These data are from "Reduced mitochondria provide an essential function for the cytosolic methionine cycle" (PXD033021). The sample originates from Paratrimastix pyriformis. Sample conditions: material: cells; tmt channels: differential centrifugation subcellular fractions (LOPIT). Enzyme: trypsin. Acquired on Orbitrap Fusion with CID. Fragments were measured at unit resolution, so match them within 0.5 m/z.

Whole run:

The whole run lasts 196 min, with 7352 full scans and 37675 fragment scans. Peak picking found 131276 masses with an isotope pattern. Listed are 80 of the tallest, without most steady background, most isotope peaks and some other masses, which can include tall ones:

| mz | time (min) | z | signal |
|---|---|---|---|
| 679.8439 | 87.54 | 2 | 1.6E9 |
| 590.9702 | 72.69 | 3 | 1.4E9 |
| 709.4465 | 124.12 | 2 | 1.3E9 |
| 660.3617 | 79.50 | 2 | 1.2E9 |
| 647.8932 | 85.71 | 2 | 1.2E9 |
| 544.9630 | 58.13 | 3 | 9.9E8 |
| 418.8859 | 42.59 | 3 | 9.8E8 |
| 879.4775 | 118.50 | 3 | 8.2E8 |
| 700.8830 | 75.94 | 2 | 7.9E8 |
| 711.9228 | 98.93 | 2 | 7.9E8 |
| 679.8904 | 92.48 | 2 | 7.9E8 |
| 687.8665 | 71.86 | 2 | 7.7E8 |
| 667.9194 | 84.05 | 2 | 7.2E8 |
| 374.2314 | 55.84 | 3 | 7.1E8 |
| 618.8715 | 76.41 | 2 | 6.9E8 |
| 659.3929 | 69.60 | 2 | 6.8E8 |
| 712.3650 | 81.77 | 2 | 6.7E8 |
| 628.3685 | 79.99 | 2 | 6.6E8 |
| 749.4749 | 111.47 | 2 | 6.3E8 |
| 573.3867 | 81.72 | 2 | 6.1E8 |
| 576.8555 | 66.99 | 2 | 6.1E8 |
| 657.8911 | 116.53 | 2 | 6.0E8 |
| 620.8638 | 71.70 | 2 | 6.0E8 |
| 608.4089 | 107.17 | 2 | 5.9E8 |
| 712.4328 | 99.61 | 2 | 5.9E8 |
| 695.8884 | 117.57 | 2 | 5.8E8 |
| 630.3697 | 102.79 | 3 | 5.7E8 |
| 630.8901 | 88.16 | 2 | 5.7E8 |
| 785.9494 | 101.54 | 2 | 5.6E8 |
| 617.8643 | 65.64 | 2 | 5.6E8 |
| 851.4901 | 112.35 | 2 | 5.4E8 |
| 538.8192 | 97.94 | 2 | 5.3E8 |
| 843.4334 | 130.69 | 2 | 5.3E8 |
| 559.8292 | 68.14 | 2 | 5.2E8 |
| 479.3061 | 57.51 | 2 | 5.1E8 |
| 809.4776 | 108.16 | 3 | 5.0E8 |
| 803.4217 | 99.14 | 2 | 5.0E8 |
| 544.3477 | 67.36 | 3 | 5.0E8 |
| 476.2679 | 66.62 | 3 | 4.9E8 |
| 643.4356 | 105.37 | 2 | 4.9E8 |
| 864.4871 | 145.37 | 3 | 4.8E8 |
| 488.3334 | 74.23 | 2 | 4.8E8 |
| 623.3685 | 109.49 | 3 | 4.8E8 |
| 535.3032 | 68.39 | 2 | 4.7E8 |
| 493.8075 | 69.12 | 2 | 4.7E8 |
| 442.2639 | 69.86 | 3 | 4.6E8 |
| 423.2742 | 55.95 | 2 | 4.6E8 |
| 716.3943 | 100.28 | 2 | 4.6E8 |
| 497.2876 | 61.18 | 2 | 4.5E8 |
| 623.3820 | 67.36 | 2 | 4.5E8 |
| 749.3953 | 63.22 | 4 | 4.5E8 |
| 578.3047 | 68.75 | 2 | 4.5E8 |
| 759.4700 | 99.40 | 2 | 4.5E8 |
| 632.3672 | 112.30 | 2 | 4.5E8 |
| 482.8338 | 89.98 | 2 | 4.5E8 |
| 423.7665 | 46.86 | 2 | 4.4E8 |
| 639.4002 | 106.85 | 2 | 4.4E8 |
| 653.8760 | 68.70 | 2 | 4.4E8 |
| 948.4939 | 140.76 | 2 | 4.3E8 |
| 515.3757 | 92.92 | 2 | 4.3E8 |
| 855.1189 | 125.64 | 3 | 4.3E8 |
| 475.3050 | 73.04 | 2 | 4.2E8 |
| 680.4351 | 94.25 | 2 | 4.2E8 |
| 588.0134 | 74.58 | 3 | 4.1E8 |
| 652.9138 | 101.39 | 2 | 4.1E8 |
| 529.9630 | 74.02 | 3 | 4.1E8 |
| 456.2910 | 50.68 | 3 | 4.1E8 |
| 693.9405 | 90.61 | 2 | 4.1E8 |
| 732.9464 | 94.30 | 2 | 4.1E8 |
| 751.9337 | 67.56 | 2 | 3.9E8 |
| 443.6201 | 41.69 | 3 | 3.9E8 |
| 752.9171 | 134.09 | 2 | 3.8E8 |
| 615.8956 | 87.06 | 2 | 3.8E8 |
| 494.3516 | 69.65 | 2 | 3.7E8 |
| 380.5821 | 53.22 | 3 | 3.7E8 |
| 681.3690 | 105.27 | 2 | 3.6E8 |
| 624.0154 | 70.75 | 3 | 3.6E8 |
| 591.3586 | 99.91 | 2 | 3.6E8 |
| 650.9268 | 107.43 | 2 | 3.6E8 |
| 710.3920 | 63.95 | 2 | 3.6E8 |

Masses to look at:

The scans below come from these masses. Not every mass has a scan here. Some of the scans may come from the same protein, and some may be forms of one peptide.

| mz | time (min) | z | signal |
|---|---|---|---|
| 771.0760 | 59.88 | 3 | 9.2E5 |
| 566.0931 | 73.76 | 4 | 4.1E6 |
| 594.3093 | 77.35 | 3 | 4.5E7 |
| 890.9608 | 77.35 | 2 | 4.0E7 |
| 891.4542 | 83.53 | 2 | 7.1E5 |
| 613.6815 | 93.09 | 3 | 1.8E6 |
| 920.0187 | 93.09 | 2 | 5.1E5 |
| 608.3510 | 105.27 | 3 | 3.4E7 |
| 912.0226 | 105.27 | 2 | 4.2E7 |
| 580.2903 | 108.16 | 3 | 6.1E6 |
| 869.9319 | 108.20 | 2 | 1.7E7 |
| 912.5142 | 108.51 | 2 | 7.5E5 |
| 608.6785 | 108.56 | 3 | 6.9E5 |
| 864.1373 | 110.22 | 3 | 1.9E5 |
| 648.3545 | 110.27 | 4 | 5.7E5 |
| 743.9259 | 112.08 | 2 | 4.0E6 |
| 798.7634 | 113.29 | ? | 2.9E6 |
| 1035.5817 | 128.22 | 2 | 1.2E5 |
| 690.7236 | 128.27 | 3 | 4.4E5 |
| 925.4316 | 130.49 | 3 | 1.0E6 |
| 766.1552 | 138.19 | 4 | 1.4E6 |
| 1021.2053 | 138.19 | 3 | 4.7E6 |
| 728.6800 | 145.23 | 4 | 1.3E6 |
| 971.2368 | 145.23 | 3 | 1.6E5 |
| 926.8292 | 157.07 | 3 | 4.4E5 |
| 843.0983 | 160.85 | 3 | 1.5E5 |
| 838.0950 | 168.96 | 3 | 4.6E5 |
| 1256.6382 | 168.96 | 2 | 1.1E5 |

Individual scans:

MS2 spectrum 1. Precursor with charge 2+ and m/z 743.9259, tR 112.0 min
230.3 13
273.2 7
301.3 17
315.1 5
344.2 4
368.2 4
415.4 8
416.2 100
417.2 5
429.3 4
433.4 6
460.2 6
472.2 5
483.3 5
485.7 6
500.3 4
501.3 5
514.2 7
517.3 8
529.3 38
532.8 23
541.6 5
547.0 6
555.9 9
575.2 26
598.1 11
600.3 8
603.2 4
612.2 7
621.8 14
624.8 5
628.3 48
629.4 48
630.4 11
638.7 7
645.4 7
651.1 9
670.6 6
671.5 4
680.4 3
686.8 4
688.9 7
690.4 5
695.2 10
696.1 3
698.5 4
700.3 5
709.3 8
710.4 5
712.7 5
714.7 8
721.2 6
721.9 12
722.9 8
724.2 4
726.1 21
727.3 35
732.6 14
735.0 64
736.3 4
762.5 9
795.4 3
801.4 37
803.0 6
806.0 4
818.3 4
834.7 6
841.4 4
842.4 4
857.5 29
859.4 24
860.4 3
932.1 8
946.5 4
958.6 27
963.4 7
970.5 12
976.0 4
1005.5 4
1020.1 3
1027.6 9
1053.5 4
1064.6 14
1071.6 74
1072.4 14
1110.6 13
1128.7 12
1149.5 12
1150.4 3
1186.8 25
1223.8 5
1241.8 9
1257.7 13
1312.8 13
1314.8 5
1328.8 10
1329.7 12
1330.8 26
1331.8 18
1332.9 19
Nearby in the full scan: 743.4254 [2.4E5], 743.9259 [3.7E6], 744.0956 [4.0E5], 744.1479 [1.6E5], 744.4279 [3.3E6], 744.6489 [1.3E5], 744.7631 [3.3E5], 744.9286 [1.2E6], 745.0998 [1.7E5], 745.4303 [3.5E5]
Leading candidate: (tmt)-ADLVNN(deam)LGTIAR
Assignment confidence: 0.75
Could also be: (tmt)-ADLVN(deam)NLGTIAR [0.25]
Positional isomers that this scan does not fully resolve.
Protein: Heat shock cognate protein 80 (PAPYR_10230, A0ABQ8UAM0)
Fragment ions, taking the likeliest candidate: b2 at 416.2, y10 at 1071.6, parent-H2O++ at 735.0, b4 at 628.3, b3 at 529.3, b6 at 857.5, y9 at 958.6, y11 at 1186.8, y8 at 859.4, b1 at 301.3, b11 at 1312.8, b9-H2O at 1110.6, b7 at 970.5, b9 at 1128.7, b8 at 1027.6, b10 at 1241.8, y5 at 517.3, a4 at 600.3, a1 at 273.2, y4 at 460.2, b2 isotope at 417.2, a3 at 501.3, b10-H2O at 1223.8, y5-NH3 at 500.3, y8-NH3 at 842.4, y10-H2O at 1053.5, y8-H2O at 841.4, y8 isotope at 860.4

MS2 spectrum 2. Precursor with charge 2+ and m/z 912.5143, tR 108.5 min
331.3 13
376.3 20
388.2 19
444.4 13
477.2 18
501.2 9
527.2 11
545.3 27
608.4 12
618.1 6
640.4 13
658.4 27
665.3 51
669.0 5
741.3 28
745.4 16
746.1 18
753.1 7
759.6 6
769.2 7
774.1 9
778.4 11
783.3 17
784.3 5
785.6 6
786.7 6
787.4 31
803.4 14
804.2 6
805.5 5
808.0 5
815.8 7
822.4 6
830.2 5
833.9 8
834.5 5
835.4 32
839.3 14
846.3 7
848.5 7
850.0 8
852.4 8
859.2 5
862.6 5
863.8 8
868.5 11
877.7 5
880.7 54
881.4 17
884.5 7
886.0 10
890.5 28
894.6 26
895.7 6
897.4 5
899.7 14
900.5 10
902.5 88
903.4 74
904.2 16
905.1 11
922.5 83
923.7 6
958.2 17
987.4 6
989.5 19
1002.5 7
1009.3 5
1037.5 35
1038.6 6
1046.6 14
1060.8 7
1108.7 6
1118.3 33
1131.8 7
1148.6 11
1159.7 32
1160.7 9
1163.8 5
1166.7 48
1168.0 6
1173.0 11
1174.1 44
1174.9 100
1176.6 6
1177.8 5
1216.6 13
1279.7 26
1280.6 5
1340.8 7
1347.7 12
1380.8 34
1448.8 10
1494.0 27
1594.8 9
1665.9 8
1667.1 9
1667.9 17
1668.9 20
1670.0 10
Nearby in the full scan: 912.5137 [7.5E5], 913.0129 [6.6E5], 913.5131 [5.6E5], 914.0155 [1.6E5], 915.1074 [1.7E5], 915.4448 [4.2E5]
Leading candidate: (tmt)-TLTIQ(deam)DSGIGMTK(tmt)
Assignment confidence: 0.99
Could also be: none
Protein: Heat shock cognate protein 80 (PAPYR_10230, A0ABQ8UAM0)
Fragment ions: b6 at 902.5, y7 at 922.5, y4 at 665.3, y9 at 1166.7, y8 at 1037.5, y11 at 1380.8, b9 at 1159.7, y6 at 835.4, b5 at 787.4, b3 at 545.3, b4 at 658.4, y10 at 1279.7, y1 at 376.3, b7 at 989.5, y2 at 477.2, b8 at 1046.6, b4-H2O or y10++ at 640.4, b2 at 444.4, b1 at 331.3, b10 at 1216.6, y3 at 608.4, b11 at 1347.7, b3-H2O at 527.2, y5 at 778.4, y9-H2O at 1148.6, b12 at 1448.8, b9 isotope at 1160.7, b6-H2O at 884.5, a5 at 759.6, y7 isotope at 923.7, y8 isotope at 1038.6, y10 isotope at 1280.6

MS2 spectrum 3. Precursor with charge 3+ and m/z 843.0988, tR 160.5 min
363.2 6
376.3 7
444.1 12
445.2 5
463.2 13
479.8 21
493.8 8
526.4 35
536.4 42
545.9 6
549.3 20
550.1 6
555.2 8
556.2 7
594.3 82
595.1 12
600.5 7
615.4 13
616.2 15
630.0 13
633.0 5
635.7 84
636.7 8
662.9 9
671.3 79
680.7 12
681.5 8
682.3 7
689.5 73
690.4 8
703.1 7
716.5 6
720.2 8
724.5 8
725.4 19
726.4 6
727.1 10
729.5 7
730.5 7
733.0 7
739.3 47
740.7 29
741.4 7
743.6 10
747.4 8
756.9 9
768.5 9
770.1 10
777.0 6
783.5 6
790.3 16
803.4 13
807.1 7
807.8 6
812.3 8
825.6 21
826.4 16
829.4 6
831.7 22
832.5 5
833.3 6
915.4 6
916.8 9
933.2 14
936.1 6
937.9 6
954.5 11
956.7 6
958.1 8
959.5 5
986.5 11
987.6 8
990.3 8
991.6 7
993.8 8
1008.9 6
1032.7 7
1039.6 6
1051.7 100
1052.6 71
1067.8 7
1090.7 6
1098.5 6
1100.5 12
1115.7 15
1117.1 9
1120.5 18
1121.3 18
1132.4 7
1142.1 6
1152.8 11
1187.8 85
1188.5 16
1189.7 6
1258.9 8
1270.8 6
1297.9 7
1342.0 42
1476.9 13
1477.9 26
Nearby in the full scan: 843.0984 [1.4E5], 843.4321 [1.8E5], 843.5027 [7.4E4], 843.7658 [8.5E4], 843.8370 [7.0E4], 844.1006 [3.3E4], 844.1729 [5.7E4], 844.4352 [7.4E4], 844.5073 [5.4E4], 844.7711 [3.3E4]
Leading candidate: (tmt)-VLIMDNAEDM(ox)VPEYLNFIR
Assignment confidence: 0.90
Could also be: none
Protein: Heat shock cognate protein 80 (PAPYR_10230, A0ABQ8UAM0)
Fragment ions: y8 at 1051.7, b10++ at 689.5, y8 isotope at 1052.6, b11++ at 739.3, y8++ at 526.4, y6 at 825.6, y4 at 549.3, b17++ at 1120.5, b8 at 1115.7, b9++ at 616.2, b11 at 1476.9, y18++ at 1100.5, b7 at 986.5, y7 at 954.5, b7 isotope at 987.6, y10 at 1297.9, y13++ at 807.1, b5-H2O at 783.5, y4 isotope at 550.1

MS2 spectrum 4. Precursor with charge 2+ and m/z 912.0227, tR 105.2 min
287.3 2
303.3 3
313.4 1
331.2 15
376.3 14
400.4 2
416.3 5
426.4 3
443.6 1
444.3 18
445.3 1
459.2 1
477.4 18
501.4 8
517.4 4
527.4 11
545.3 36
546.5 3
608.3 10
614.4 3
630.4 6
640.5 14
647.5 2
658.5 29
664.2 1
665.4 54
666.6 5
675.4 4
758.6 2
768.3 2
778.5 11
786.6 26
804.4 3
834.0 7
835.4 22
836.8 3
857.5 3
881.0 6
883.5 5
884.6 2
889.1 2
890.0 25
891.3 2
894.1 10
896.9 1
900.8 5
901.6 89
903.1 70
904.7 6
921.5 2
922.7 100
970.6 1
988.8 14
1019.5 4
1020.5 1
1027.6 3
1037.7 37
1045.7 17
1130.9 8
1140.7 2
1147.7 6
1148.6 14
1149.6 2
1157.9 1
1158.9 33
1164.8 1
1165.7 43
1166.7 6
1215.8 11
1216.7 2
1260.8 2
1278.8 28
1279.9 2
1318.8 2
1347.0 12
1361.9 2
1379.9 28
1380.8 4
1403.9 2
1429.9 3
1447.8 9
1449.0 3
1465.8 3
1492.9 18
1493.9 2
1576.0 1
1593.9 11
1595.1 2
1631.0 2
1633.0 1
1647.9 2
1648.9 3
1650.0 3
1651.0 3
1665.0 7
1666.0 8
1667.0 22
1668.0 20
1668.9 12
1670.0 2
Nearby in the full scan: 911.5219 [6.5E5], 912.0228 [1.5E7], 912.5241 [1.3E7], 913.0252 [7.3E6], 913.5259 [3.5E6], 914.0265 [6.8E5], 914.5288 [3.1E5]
Relative to scan 2, the neutral mass is about 0.98 Da lighter. Recurring here: that scan's y1, y2, y3, y4, y5, y6, y7 and y8.
Leading candidate: (tmt)-TLTIQDSGIGMTK(tmt)
Assignment confidence: 0.99
Could also be: none
Protein: Heat shock cognate protein 80 (PAPYR_10230, A0ABQ8UAM0)
Fragment ions: y7 at 922.7, b6 at 901.6, parent-H2O++ at 903.1, y4 at 665.4, y9 at 1165.7, y8 at 1037.7, b3 at 545.3, b9 at 1158.9, b4 at 658.5, y11 at 1379.9, y10 at 1278.8, b5 at 786.6, y6 at 835.4, b2 at 444.3, y2 at 477.4, y12 at 1492.9, b8 at 1045.7, b1 at 331.2, b4-H2O at 640.5, y9-NH3 at 1148.6, y1 at 376.3, b7 at 988.8, b11 at 1347.0, b3-H2O at 527.4, y5 at 778.5, b10 at 1215.8, y3 at 608.3, b12 at 1447.8, y7-H2O at 904.7, a4 at 630.4, y9 isotope at 1166.7, y9-H2O at 1147.7, b6-H2O at 883.5, y4 isotope at 666.6, a2 at 416.3, y11 isotope at 1380.8, a3 at 517.4, y8-H2O at 1019.5, b2-H2O at 426.4, b8-H2O at 1027.6, b12-H2O at 1429.9, a1 at 303.3, y12 isotope at 1493.9, y9-NH3 isotope at 1149.6, a5 at 758.6, y11-H2O at 1361.9, a11 at 1318.8, b10 isotope at 1216.7, y10 isotope at 1279.9, b7-H2O at 970.6, b2 isotope at 445.3

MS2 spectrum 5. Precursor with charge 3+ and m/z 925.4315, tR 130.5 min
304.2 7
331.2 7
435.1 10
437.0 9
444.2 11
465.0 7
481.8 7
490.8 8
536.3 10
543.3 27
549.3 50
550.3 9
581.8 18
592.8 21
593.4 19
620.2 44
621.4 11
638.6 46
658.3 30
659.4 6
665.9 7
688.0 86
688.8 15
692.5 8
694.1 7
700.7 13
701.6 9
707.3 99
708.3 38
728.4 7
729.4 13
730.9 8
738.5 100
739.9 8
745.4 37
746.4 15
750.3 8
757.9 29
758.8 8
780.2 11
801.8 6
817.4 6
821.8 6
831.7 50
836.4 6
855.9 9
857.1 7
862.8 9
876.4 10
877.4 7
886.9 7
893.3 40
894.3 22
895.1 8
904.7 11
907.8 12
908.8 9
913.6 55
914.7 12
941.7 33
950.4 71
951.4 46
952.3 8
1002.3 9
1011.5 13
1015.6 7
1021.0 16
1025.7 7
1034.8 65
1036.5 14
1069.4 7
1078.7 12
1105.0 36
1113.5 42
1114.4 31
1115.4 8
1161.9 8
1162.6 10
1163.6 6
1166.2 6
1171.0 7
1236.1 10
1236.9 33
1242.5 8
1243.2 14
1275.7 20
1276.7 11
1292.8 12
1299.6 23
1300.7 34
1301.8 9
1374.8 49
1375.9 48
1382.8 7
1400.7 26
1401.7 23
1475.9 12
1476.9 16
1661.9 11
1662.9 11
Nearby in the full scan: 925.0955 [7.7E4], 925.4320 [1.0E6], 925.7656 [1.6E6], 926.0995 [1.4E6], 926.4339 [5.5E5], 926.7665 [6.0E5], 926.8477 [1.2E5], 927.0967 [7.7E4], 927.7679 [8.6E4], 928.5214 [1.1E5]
Leading candidate: (tmt)-TLVDSPC(cam)C(cam)LVTGEYGWSANMER
Assignment confidence: 0.99
Could also be: none
Protein: Heat shock cognate protein 80 (PAPYR_10230, A0ABQ8UAM0)
Fragment ions: b11++ at 738.5, y6 at 707.3, b10++ at 688.0, y8 at 950.4, b16++ at 1034.8, y4 at 549.3, b13++ at 831.7, y8 isotope at 951.4, y5 at 620.2, y9 or b18++ at 1113.5, y7 at 893.3, y6 isotope at 708.3, b5 at 745.4, b21++ at 1300.7, b15++ at 941.7, b4 at 658.3, b12-H2O++ at 757.9, b3 at 543.3, y11 at 1299.6, y7 isotope at 894.3, b9 at 1275.7, b8++ at 581.8, b5 isotope at 746.4, b11-H2O++ at 729.4, y12++ at 700.7, b11 at 1475.9, b9 isotope at 1276.7, b2 at 444.2, b13 isotope at 1662.9, b13 at 1661.9, y5 isotope at 621.4, y3 at 435.1, b8 at 1162.6, b20++ at 1236.1, y4 isotope at 550.3, y13++ at 750.3, y10 at 1242.5, y15++ at 886.9, y17++ at 1015.6, b19++ at 1171.0, y2 at 304.2, b1 at 331.2, b8 isotope at 1163.6, b4 isotope at 659.4, y20++ at 1166.2

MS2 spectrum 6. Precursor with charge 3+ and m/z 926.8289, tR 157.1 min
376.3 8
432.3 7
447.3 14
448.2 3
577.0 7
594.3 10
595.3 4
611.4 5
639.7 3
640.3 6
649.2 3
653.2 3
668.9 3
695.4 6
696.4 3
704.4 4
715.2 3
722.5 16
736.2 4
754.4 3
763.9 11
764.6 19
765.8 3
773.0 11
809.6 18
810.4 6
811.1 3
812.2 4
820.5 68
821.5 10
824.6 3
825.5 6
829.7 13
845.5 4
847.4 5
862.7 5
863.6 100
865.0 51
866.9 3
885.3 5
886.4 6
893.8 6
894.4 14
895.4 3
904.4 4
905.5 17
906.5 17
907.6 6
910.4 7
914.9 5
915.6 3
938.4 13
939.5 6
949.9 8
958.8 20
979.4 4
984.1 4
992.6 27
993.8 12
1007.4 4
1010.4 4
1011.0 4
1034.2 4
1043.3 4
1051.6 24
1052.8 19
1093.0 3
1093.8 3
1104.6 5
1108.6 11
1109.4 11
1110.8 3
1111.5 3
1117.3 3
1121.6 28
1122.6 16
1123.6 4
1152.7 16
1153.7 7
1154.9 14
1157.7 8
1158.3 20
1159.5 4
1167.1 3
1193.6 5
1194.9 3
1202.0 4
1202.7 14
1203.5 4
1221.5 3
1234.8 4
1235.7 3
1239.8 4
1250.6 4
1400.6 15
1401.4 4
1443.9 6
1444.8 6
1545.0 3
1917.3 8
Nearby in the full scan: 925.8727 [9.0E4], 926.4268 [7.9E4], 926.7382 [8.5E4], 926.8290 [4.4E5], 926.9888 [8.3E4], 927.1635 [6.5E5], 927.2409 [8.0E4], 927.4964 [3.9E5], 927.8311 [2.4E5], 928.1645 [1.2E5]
Leading candidate: (tmt)-MYETALLTSGFTLEEPATFAK(tmt)
Assignment confidence: 0.99
Could also be: none
Protein: Heat shock cognate protein 80 (PAPYR_10230, A0ABQ8UAM0)
Fragment ions: y6 at 863.6, b13-H2O++ at 820.5, y8 at 1121.6, y7 at 992.6, b7 at 1051.6, b15++ at 958.8, b8 at 1152.7, b11++ at 722.5, y8 isotope at 1122.6, y2 at 447.3, b14++ at 894.4, b6 at 938.4, b13++ at 829.7, y7 isotope at 993.8, b12-H2O++ at 763.9, b12++ at 773.0, y3 at 594.3, b19-H2O++ at 1157.7, y1 at 376.3, b8 isotope at 1153.7, y6++ at 432.3, b5 at 825.5, y4 at 695.4, b6 isotope at 939.5, b11 at 1443.9, b11 isotope at 1444.8, y8-NH3 at 1104.6, b9 at 1239.8, y9 at 1234.8, y6-H2O at 845.5, y3 isotope at 595.3, y2 isotope at 448.2, b18++ at 1093.0, y4 isotope at 696.4, y9 isotope at 1235.7, b4 at 754.4

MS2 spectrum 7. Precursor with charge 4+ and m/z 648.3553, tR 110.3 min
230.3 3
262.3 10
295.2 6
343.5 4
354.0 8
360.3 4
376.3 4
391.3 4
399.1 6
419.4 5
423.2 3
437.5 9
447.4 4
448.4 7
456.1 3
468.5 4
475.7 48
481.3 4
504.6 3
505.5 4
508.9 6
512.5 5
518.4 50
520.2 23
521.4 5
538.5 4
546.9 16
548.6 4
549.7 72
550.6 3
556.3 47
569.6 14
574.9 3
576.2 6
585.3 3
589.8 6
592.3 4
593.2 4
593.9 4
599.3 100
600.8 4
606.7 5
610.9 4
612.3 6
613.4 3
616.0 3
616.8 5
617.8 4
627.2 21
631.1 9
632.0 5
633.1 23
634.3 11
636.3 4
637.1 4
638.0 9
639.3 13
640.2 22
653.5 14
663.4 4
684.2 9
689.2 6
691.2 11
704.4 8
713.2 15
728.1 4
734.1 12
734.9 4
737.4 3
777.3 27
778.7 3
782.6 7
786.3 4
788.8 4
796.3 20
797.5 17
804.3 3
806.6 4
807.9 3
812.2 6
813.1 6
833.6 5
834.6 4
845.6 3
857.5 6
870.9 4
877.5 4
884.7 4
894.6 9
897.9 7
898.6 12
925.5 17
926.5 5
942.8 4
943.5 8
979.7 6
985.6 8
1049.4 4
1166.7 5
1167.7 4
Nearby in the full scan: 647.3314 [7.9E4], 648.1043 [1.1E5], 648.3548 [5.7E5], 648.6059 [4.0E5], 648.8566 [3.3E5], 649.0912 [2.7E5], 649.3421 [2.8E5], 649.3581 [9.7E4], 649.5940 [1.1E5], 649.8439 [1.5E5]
Leading candidate: (tmt)-IILHMK(tmt)DDQLEYLEESR
Assignment confidence: 0.99
Could also be: none
Protein: Heat shock cognate protein 80 (PAPYR_10230, A0ABQ8UAM0)
Fragment ions: b11+++ at 599.3, b9+++ at 518.4, b8+++ at 475.7, b10+++ at 556.3, b9++ or b15+++ at 777.3, y4 at 520.2, y5 or y10-NH3++ at 633.1, y6 at 796.3, y7 at 925.5, b8++ at 713.2, b12+++ at 653.5, b3 at 569.6, b13+++ at 691.2, y2 at 262.3, b4++ at 354.0, y4 isotope at 521.4, y9 at 1166.7, y7 isotope at 926.5, y3 at 391.3, y12++ at 877.5, y9 isotope at 1167.7

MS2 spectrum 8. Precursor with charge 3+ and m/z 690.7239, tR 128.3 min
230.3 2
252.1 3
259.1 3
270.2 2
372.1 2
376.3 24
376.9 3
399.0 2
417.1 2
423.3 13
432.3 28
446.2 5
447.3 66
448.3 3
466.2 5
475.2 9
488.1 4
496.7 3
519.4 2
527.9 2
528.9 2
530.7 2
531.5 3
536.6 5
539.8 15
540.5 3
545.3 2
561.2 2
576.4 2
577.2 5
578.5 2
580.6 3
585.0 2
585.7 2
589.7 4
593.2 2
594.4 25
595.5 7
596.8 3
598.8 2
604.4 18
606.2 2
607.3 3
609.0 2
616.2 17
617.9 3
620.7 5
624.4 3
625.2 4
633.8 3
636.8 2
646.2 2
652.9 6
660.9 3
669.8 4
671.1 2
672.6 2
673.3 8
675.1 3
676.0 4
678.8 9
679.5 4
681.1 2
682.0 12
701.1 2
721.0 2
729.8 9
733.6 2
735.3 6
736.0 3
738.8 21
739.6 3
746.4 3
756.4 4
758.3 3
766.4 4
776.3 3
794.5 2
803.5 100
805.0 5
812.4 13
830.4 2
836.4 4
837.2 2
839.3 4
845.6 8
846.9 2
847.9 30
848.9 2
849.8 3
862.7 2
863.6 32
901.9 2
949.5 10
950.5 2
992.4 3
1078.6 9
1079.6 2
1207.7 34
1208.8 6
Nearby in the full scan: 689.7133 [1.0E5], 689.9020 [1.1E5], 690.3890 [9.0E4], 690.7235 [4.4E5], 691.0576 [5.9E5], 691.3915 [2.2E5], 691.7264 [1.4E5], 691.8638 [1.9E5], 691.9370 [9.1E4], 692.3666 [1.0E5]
Relative to scan 6, this peptide measures about 708.32 Da lighter. Recurring here: that scan's y1, y2, y3, y6 and y6++. Shifted by that mass, divided by the ion's charge: scan 6's b13++ to 475.2 (b7++ here), b15++ to 604.4 (b9++ here), b18++ to 738.8 (b12++ here).
Leading candidate: (tmt)-LTSGFTLEEPATFAK(tmt)
Assignment confidence: 0.99
Could also be: none
Protein: Heat shock cognate protein 80 (PAPYR_10230, A0ABQ8UAM0)
Fragment ions: b13-H2O++ at 803.5, y2 at 447.3, b9 at 1207.7, y6 at 863.6, b14++ at 847.9, y6++ at 432.3, y3 at 594.4, y1 at 376.3, b12++ at 738.8, b9++ at 604.4, b8++ at 539.8, b13++ at 812.4, b7 at 949.5, b7++ at 475.2, b12-H2O++ at 729.8, b8 at 1078.6, y3 isotope at 595.5, b9 isotope at 1208.8, b10++ at 652.9, y5 at 766.4, y2 isotope at 448.3, y9++ at 617.9, b8 isotope at 1079.6, y3-H2O at 576.4, b7 isotope at 950.5

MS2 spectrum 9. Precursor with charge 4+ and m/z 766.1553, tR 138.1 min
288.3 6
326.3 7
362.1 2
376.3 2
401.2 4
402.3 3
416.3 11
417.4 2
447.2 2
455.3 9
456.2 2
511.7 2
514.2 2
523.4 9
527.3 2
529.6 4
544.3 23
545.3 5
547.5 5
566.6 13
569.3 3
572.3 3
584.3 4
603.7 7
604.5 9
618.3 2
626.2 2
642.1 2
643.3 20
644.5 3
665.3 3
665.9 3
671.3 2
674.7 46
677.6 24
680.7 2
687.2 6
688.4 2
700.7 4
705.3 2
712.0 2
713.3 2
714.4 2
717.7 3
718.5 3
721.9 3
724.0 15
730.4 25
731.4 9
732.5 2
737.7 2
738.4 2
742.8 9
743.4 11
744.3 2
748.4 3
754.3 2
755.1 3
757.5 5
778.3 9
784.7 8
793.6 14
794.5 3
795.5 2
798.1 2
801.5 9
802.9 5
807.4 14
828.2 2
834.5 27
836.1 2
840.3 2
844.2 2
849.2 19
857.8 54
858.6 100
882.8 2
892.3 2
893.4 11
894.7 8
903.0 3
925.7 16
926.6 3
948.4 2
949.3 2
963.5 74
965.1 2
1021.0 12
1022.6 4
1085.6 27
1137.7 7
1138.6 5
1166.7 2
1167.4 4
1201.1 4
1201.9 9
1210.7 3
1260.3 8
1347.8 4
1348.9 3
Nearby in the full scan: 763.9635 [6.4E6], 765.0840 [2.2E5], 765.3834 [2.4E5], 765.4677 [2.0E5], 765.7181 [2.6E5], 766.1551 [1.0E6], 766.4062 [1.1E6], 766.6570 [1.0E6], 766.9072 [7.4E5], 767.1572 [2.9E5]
Leading candidate: (tmt)-K(tmt)DYEVLFMTEPIDEYSVQQLR
Assignment confidence: 0.99
Could also be: none
Protein: Heat shock cognate protein 80 (PAPYR_10230, A0ABQ8UAM0)
Fragment ions: b12++ at 963.5, b10++ at 857.8, y11++ at 674.7, b14++ at 1085.6, y6 at 730.4, b7++ at 677.6, y4 at 544.3, y5 at 643.3, b9++ at 793.6, b13++ at 1021.0, y3 at 416.3, y7 at 893.4, b8++ at 742.8, y6 isotope at 731.4, y9 at 1137.7, y2 at 288.3, y4 isotope at 545.3, y9 isotope at 1138.6, y8 at 1022.6, y9++ at 569.3, y4-NH3 at 527.3, y3 isotope at 417.4

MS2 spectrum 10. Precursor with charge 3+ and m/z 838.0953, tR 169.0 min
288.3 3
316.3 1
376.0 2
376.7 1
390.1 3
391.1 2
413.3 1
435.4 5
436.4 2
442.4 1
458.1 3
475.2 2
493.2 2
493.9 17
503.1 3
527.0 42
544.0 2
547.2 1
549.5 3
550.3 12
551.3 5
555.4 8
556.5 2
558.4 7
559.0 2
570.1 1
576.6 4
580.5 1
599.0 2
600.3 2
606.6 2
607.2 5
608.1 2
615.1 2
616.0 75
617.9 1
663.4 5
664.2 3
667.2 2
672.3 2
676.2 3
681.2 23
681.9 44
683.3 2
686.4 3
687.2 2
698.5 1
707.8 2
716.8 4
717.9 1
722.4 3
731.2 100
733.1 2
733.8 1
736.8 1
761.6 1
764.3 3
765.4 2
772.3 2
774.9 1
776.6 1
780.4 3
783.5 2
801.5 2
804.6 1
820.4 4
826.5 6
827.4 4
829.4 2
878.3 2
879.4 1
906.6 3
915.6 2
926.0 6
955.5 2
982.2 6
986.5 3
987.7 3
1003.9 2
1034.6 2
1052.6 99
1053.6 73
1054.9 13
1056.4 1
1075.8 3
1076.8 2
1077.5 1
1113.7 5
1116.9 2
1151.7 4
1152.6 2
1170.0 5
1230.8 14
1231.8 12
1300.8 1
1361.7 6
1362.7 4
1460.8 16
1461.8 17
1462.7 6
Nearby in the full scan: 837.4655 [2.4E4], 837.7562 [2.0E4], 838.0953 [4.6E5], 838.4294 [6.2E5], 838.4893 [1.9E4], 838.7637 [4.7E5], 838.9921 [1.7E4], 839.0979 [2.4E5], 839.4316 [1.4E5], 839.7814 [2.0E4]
Leading candidate: (tmt)-VLIMDNAEDMVPEYLN(deam)FIR
Assignment confidence: 0.95
Could also be: none
Protein: Heat shock cognate protein 80 (PAPYR_10230, A0ABQ8UAM0)
Fragment ions: b11++ at 731.2, y8 at 1052.6, b9++ at 616.0, y8 isotope at 1053.6, y8++ at 527.0, b10++ at 681.2, b11 isotope at 1461.8, b7++ at 493.9, b11 at 1460.8, b9 at 1230.8, b9 isotope at 1231.8, y4 at 550.3, b3 at 555.4, b10 at 1361.7, y6 at 826.5, b15++ at 982.2, y3 at 435.4, y5 at 663.4, y4 isotope at 551.3, y9++ at 576.6, y6 isotope at 827.4, y9 at 1151.7, b10 isotope at 1362.7, b7 at 986.5, b4 at 686.4, y2 at 288.3, b6 at 915.6, y9 isotope at 1152.6, b3 isotope at 556.5

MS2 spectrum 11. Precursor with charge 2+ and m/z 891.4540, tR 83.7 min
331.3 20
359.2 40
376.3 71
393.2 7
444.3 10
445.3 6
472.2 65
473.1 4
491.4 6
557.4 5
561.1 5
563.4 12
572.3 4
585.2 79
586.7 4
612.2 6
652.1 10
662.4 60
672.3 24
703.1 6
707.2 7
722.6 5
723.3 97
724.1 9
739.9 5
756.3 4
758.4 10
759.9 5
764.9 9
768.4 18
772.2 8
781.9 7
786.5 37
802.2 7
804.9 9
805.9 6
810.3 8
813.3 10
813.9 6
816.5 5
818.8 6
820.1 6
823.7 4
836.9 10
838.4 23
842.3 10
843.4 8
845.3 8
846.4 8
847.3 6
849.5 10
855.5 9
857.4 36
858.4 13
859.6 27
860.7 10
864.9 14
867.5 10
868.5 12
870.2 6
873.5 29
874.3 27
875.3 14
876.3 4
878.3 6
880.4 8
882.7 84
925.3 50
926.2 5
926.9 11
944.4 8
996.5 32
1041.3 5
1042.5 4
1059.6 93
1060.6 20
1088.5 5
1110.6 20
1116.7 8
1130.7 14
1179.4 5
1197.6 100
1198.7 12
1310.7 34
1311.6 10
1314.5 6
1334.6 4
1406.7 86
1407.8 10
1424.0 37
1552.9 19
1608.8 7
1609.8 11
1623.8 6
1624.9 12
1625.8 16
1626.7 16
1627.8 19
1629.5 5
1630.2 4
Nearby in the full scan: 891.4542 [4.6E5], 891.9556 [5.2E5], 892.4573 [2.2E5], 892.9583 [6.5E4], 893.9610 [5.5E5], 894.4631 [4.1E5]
Leading candidate: unassigned

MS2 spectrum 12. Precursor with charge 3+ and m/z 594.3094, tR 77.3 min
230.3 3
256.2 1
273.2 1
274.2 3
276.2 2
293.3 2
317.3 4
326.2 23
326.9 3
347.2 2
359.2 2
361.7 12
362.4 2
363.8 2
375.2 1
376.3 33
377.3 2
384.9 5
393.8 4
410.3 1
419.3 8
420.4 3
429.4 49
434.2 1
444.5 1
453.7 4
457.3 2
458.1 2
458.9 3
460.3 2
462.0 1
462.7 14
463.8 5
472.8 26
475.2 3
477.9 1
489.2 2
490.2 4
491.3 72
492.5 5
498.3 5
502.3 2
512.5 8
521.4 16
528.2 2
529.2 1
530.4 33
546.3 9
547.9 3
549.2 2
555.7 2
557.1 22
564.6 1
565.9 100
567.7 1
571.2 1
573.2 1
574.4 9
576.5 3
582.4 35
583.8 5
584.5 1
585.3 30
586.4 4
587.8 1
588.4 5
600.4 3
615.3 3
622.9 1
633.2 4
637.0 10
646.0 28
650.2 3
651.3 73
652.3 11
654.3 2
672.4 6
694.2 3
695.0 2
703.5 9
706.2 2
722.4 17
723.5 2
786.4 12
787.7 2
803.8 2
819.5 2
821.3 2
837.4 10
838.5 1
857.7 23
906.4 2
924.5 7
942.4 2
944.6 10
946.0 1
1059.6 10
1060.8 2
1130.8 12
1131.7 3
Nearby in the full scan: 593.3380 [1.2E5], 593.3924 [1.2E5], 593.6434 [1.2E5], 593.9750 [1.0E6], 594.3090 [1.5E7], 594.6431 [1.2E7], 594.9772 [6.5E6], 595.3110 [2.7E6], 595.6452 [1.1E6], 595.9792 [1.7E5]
Leading candidate: (tmt)-ELISNASDAC(cam)DK(tmt)
Assignment confidence: 0.99
Could also be: none
Protein: Heat shock cognate protein 80 (PAPYR_10230, A0ABQ8UAM0)
Fragment ions: b9++ at 565.9, y3 at 651.3, y2 at 491.3, b6++ at 429.4, b8++ at 530.4, y1 at 376.3, b3 at 585.3, b10++ at 646.0, b7++ at 472.8, y3++ at 326.2, b6 at 857.7, b9-H2O++ at 557.1, y4 at 722.4, b8-H2O++ at 521.4, y6++ at 462.7, b5 at 786.4, b9 at 1130.8, y4++ at 361.7, y3 isotope at 652.3, b8 at 1059.6, y5 at 837.4, b7 at 944.6, b10-H2O++ at 637.0, y8-H2O++ at 546.3, b11++ at 703.5, y5++ at 419.3, y6 at 924.5, b4 at 672.4, y7++ at 498.3, y2 isotope at 492.5, b3 isotope at 586.4, b9 isotope at 1131.7, y1 isotope at 377.3, y4 isotope at 723.5, b8 isotope at 1060.8, y5 isotope at 838.5

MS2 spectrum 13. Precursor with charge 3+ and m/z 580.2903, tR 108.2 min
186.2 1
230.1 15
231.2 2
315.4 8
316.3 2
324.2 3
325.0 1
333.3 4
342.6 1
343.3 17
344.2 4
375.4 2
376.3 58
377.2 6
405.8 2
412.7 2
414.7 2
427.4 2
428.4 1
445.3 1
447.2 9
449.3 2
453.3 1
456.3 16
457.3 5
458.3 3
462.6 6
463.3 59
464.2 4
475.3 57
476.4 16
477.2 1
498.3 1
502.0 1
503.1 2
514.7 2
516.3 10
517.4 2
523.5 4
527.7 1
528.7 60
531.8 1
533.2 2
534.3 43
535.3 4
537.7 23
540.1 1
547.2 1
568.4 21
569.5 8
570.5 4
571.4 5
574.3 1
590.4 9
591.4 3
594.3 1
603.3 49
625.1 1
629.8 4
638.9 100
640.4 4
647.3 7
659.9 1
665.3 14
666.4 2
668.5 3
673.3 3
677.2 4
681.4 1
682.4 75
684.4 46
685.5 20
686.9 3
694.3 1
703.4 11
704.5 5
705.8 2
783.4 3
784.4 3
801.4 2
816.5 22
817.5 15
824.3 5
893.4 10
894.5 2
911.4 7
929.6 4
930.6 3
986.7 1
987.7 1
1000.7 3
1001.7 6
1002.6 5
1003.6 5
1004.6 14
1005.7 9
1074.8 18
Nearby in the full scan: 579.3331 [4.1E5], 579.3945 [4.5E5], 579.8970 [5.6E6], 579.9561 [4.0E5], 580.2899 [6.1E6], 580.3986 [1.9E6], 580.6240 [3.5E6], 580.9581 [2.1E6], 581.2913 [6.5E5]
Leading candidate: (tmt)-DNSMFSYMASK(tmt)
Assignment confidence: 0.99
Could also be: none
Protein: Heat shock cognate protein 80 (PAPYR_10230, A0ABQ8UAM0)
Fragment ions: b9++ at 638.9, b10++ at 682.4, b7-H2O++ at 528.7, y2 at 463.3, y1 at 376.3, b8++ at 603.3, y3 at 534.3, b7++ at 537.7, b6++ at 456.3, b2++ at 230.1, y4 at 665.3, b6-H2O at 893.4, y3-H2O at 516.3, b6-H2O++ at 447.2, b6 at 911.4, y4-H2O at 647.3, y1 isotope at 377.2, b5 at 824.3, b4 at 677.2, y4++ at 333.3, y2 isotope at 464.2, y3 isotope at 535.3, b9-H2O++ at 629.8, b10-H2O++ at 673.3, b5++ at 412.7, y5++ at 414.7, b6-H2O isotope at 894.5, y3-H2O isotope at 517.4, y4 isotope at 666.4

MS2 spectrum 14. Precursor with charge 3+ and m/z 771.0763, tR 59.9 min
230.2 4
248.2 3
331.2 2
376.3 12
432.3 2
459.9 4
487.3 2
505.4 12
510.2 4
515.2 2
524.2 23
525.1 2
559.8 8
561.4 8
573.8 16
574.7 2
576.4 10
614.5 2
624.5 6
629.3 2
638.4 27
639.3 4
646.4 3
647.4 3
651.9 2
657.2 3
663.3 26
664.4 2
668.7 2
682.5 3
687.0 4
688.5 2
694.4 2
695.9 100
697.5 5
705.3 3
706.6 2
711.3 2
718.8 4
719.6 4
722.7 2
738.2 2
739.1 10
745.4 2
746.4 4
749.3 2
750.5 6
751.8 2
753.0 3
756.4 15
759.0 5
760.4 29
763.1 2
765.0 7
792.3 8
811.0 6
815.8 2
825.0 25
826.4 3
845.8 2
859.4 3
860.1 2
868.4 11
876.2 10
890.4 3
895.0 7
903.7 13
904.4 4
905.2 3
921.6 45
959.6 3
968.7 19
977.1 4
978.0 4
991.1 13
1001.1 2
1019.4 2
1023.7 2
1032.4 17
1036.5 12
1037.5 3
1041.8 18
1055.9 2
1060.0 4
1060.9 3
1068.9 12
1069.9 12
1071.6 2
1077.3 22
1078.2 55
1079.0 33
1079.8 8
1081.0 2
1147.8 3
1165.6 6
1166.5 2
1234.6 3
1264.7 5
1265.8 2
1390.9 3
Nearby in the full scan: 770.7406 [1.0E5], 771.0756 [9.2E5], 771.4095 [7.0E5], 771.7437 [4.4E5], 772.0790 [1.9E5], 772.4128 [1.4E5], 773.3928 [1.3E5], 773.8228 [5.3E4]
Leading candidate: (tmt)-TTEK(tmt)EVEDEESAEK(tmt)
Assignment confidence: 0.99
Could also be: none
Protein: Heat shock cognate protein 80 (PAPYR_10230, A0ABQ8UAM0)
Fragment ions: b8++ at 695.9, y6 at 921.6, b9++ at 760.4, b7++ at 638.4, y4 at 663.3, b10++ at 825.0, b5++ at 524.2, b13++ at 968.7, b6++ at 573.8, y13++ at 991.1, y1 at 376.3, y7 at 1036.5, y2 at 505.4, b11++ at 868.4, y11++ at 876.2, y3 at 576.4, y5 at 792.3, b3 at 561.4, y8 at 1165.6, y9 at 1264.7, y10++ at 697.5, b4++ at 459.9, y4-NH3 at 646.4, y7 isotope at 1037.5, b8 at 1390.9, y8 isotope at 1166.5, y4 isotope at 664.4, y9 isotope at 1265.8, b2 at 432.3

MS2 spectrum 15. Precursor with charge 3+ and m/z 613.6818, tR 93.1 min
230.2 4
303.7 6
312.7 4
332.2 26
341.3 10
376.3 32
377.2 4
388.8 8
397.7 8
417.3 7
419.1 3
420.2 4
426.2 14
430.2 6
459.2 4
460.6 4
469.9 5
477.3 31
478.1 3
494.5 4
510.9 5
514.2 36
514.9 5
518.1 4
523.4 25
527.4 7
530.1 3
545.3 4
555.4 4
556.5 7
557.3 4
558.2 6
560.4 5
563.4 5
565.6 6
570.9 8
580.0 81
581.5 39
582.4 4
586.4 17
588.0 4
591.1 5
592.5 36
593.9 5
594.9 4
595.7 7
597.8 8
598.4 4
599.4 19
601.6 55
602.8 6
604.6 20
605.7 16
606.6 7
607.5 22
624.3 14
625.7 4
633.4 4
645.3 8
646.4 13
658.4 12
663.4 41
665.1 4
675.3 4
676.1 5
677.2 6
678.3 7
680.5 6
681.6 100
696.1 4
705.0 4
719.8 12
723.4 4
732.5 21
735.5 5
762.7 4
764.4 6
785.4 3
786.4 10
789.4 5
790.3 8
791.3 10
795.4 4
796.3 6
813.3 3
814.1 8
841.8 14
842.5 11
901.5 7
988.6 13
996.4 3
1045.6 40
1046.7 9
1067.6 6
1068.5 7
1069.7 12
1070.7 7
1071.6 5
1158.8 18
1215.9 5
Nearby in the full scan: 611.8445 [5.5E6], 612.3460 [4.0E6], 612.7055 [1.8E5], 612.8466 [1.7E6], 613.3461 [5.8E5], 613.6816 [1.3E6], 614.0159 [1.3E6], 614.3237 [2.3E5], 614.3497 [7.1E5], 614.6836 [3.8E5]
Relative to scan 4, the neutral mass is about 15.99 Da heavier. Recurring here: scan 4's b4, b5, b6, b7, b8, b9, y1 and y2. Shifted by that mass: scan 4's y3 to 624.3.
Leading candidate: (tmt)-TLTIQDSGIGM(ox)TK(tmt)
Assignment confidence: 0.99
Could also be: none
Protein: Heat shock cognate protein 80 (PAPYR_10230, A0ABQ8UAM0)
Fragment ions: y4 or b11++ at 681.6, b9++ at 580.0, y4-H2O at 663.4, b8 at 1045.6, b8-H2O++ at 514.2, y1 at 376.3, y2 at 477.3, b8++ at 523.4, b12++ at 732.5, b10-H2O++ at 599.4, b9 at 1158.8, y3 at 624.3, y6++ or b2-H2O at 426.2, b7 at 988.6, b4 at 658.4, b5 at 786.4, y4++ at 341.3, b8 isotope at 1046.7, y5++ at 397.7, b9-H2O++ at 570.9, b6 at 901.5, y7++ at 469.9, y1 isotope at 377.2, y2 isotope at 478.1

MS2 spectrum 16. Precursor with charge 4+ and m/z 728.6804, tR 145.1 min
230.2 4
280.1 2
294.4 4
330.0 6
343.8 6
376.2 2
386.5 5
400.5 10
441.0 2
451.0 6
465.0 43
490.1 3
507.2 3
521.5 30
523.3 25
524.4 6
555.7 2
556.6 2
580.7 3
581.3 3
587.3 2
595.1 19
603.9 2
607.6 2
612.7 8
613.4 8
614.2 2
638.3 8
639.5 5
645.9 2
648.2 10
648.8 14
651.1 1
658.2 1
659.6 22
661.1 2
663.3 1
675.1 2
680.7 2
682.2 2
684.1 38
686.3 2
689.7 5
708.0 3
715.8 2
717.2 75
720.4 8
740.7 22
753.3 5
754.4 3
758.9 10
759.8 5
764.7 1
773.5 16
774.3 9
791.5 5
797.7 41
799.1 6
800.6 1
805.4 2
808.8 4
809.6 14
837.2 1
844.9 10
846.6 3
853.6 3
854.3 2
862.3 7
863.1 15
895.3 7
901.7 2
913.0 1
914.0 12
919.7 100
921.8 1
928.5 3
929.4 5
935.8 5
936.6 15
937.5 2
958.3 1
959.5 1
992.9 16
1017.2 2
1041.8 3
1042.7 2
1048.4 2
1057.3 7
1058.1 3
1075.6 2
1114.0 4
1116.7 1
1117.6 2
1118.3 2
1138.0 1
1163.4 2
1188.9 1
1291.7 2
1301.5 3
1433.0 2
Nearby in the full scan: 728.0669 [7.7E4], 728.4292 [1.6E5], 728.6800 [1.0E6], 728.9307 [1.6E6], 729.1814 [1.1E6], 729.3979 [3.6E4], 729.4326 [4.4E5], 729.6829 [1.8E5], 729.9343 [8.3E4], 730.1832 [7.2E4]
Leading candidate: (tmt)-K(tmt)VIELFEDIAANK(tmt)DDFK(tmt)
Assignment confidence: 0.99
Could also be: none
Protein: Heat shock cognate protein 80 (PAPYR_10230, A0ABQ8UAM0)
Fragment ions: b8++ at 717.2, b4++ at 465.0, y10++ at 797.7, y8++ at 684.1, b5++ at 521.5, y2 at 523.3, b7++ at 659.6, y9++ at 740.7, b6++ at 595.1, y13++ at 992.9, b9++ at 773.5, y7++ at 648.8, b14+++ at 758.9, b3++ at 400.5, b11++ at 844.9, b13+++ at 720.4, y3 at 638.3, y14++ at 1057.3, b2++ at 343.8, y2 isotope at 524.4, y4 at 753.3, b5 at 1041.8, y4 isotope at 754.4, b12++ at 901.7, y1 at 376.2, b5 isotope at 1042.7

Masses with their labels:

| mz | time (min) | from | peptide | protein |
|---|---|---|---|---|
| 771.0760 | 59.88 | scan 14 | (tmt)-TTEK(tmt)EVEDEESAEK(tmt) | Heat shock cognate protein 80 (A0ABQ8UAM0) |
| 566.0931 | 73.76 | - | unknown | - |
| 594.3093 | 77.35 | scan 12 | (tmt)-ELISNASDAC(cam)DK(tmt) | Heat shock cognate protein 80 (A0ABQ8UAM0) |
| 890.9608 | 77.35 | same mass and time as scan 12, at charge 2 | (tmt)-ELISNASDAC(cam)DK(tmt) | Heat shock cognate protein 80 (A0ABQ8UAM0) |
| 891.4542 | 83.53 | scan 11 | unknown | - |
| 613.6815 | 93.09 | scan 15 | (tmt)-TLTIQDSGIGM(ox)TK(tmt) | Heat shock cognate protein 80 (A0ABQ8UAM0) |
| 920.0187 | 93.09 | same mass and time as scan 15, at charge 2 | (tmt)-TLTIQDSGIGM(ox)TK(tmt) | Heat shock cognate protein 80 (A0ABQ8UAM0) |
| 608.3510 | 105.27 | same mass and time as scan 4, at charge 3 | (tmt)-TLTIQDSGIGMTK(tmt) | Heat shock cognate protein 80 (A0ABQ8UAM0) |
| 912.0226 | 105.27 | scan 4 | (tmt)-TLTIQDSGIGMTK(tmt) | Heat shock cognate protein 80 (A0ABQ8UAM0) |
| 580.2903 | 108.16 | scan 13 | (tmt)-DNSMFSYMASK(tmt) | Heat shock cognate protein 80 (A0ABQ8UAM0) |
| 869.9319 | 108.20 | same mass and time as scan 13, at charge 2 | (tmt)-DNSMFSYMASK(tmt) | Heat shock cognate protein 80 (A0ABQ8UAM0) |
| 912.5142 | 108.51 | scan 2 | (tmt)-TLTIQ(deam)DSGIGMTK(tmt) | Heat shock cognate protein 80 (A0ABQ8UAM0) |
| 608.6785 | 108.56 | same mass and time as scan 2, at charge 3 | (tmt)-TLTIQ(deam)DSGIGMTK(tmt) | Heat shock cognate protein 80 (A0ABQ8UAM0) |
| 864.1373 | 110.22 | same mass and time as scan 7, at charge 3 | (tmt)-IILHMK(tmt)DDQLEYLEESR | Heat shock cognate protein 80 (A0ABQ8UAM0) |
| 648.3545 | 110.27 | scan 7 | (tmt)-IILHMK(tmt)DDQLEYLEESR | Heat shock cognate protein 80 (A0ABQ8UAM0) |
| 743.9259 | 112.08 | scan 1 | (tmt)-ADLVNN(deam)LGTIAR (site uncertain) | Heat shock cognate protein 80 (A0ABQ8UAM0) |
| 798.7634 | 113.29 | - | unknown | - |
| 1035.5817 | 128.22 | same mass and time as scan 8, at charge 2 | (tmt)-LTSGFTLEEPATFAK(tmt) | Heat shock cognate protein 80 (A0ABQ8UAM0) |
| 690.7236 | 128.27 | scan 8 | (tmt)-LTSGFTLEEPATFAK(tmt) | Heat shock cognate protein 80 (A0ABQ8UAM0) |
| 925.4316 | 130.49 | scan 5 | (tmt)-TLVDSPC(cam)C(cam)LVTGEYGWSANMER | Heat shock cognate protein 80 (A0ABQ8UAM0) |
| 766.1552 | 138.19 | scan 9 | (tmt)-K(tmt)DYEVLFMTEPIDEYSVQQLR | Heat shock cognate protein 80 (A0ABQ8UAM0) |
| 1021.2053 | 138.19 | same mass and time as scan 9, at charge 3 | (tmt)-K(tmt)DYEVLFMTEPIDEYSVQQLR | Heat shock cognate protein 80 (A0ABQ8UAM0) |
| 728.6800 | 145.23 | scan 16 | (tmt)-K(tmt)VIELFEDIAANK(tmt)DDFK(tmt) | Heat shock cognate protein 80 (A0ABQ8UAM0) |
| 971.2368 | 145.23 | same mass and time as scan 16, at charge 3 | (tmt)-K(tmt)VIELFEDIAANK(tmt)DDFK(tmt) | Heat shock cognate protein 80 (A0ABQ8UAM0) |
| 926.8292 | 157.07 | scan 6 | (tmt)-MYETALLTSGFTLEEPATFAK(tmt) | Heat shock cognate protein 80 (A0ABQ8UAM0) |
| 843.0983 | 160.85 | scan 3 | (tmt)-VLIMDNAEDM(ox)VPEYLNFIR | Heat shock cognate protein 80 (A0ABQ8UAM0) |
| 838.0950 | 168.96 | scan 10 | (tmt)-VLIMDNAEDMVPEYLN(deam)FIR | Heat shock cognate protein 80 (A0ABQ8UAM0) |
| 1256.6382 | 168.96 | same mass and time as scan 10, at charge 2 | (tmt)-VLIMDNAEDMVPEYLN(deam)FIR | Heat shock cognate protein 80 (A0ABQ8UAM0) |

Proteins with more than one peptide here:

- Scans 1, 2, 3, 4, 5, 6, 7, 8, 9, 10, 12, 13, 14, 15 and 16: 12 peptides of Heat shock cognate protein 80 (PAPYR_10230, A0ABQ8UAM0). These scans cover residues 37-48, 78-102, 177-193, 216-229, 345-363, 396-412, 491-511, 568-589, 598-608 and 643-663 of its 721 residues.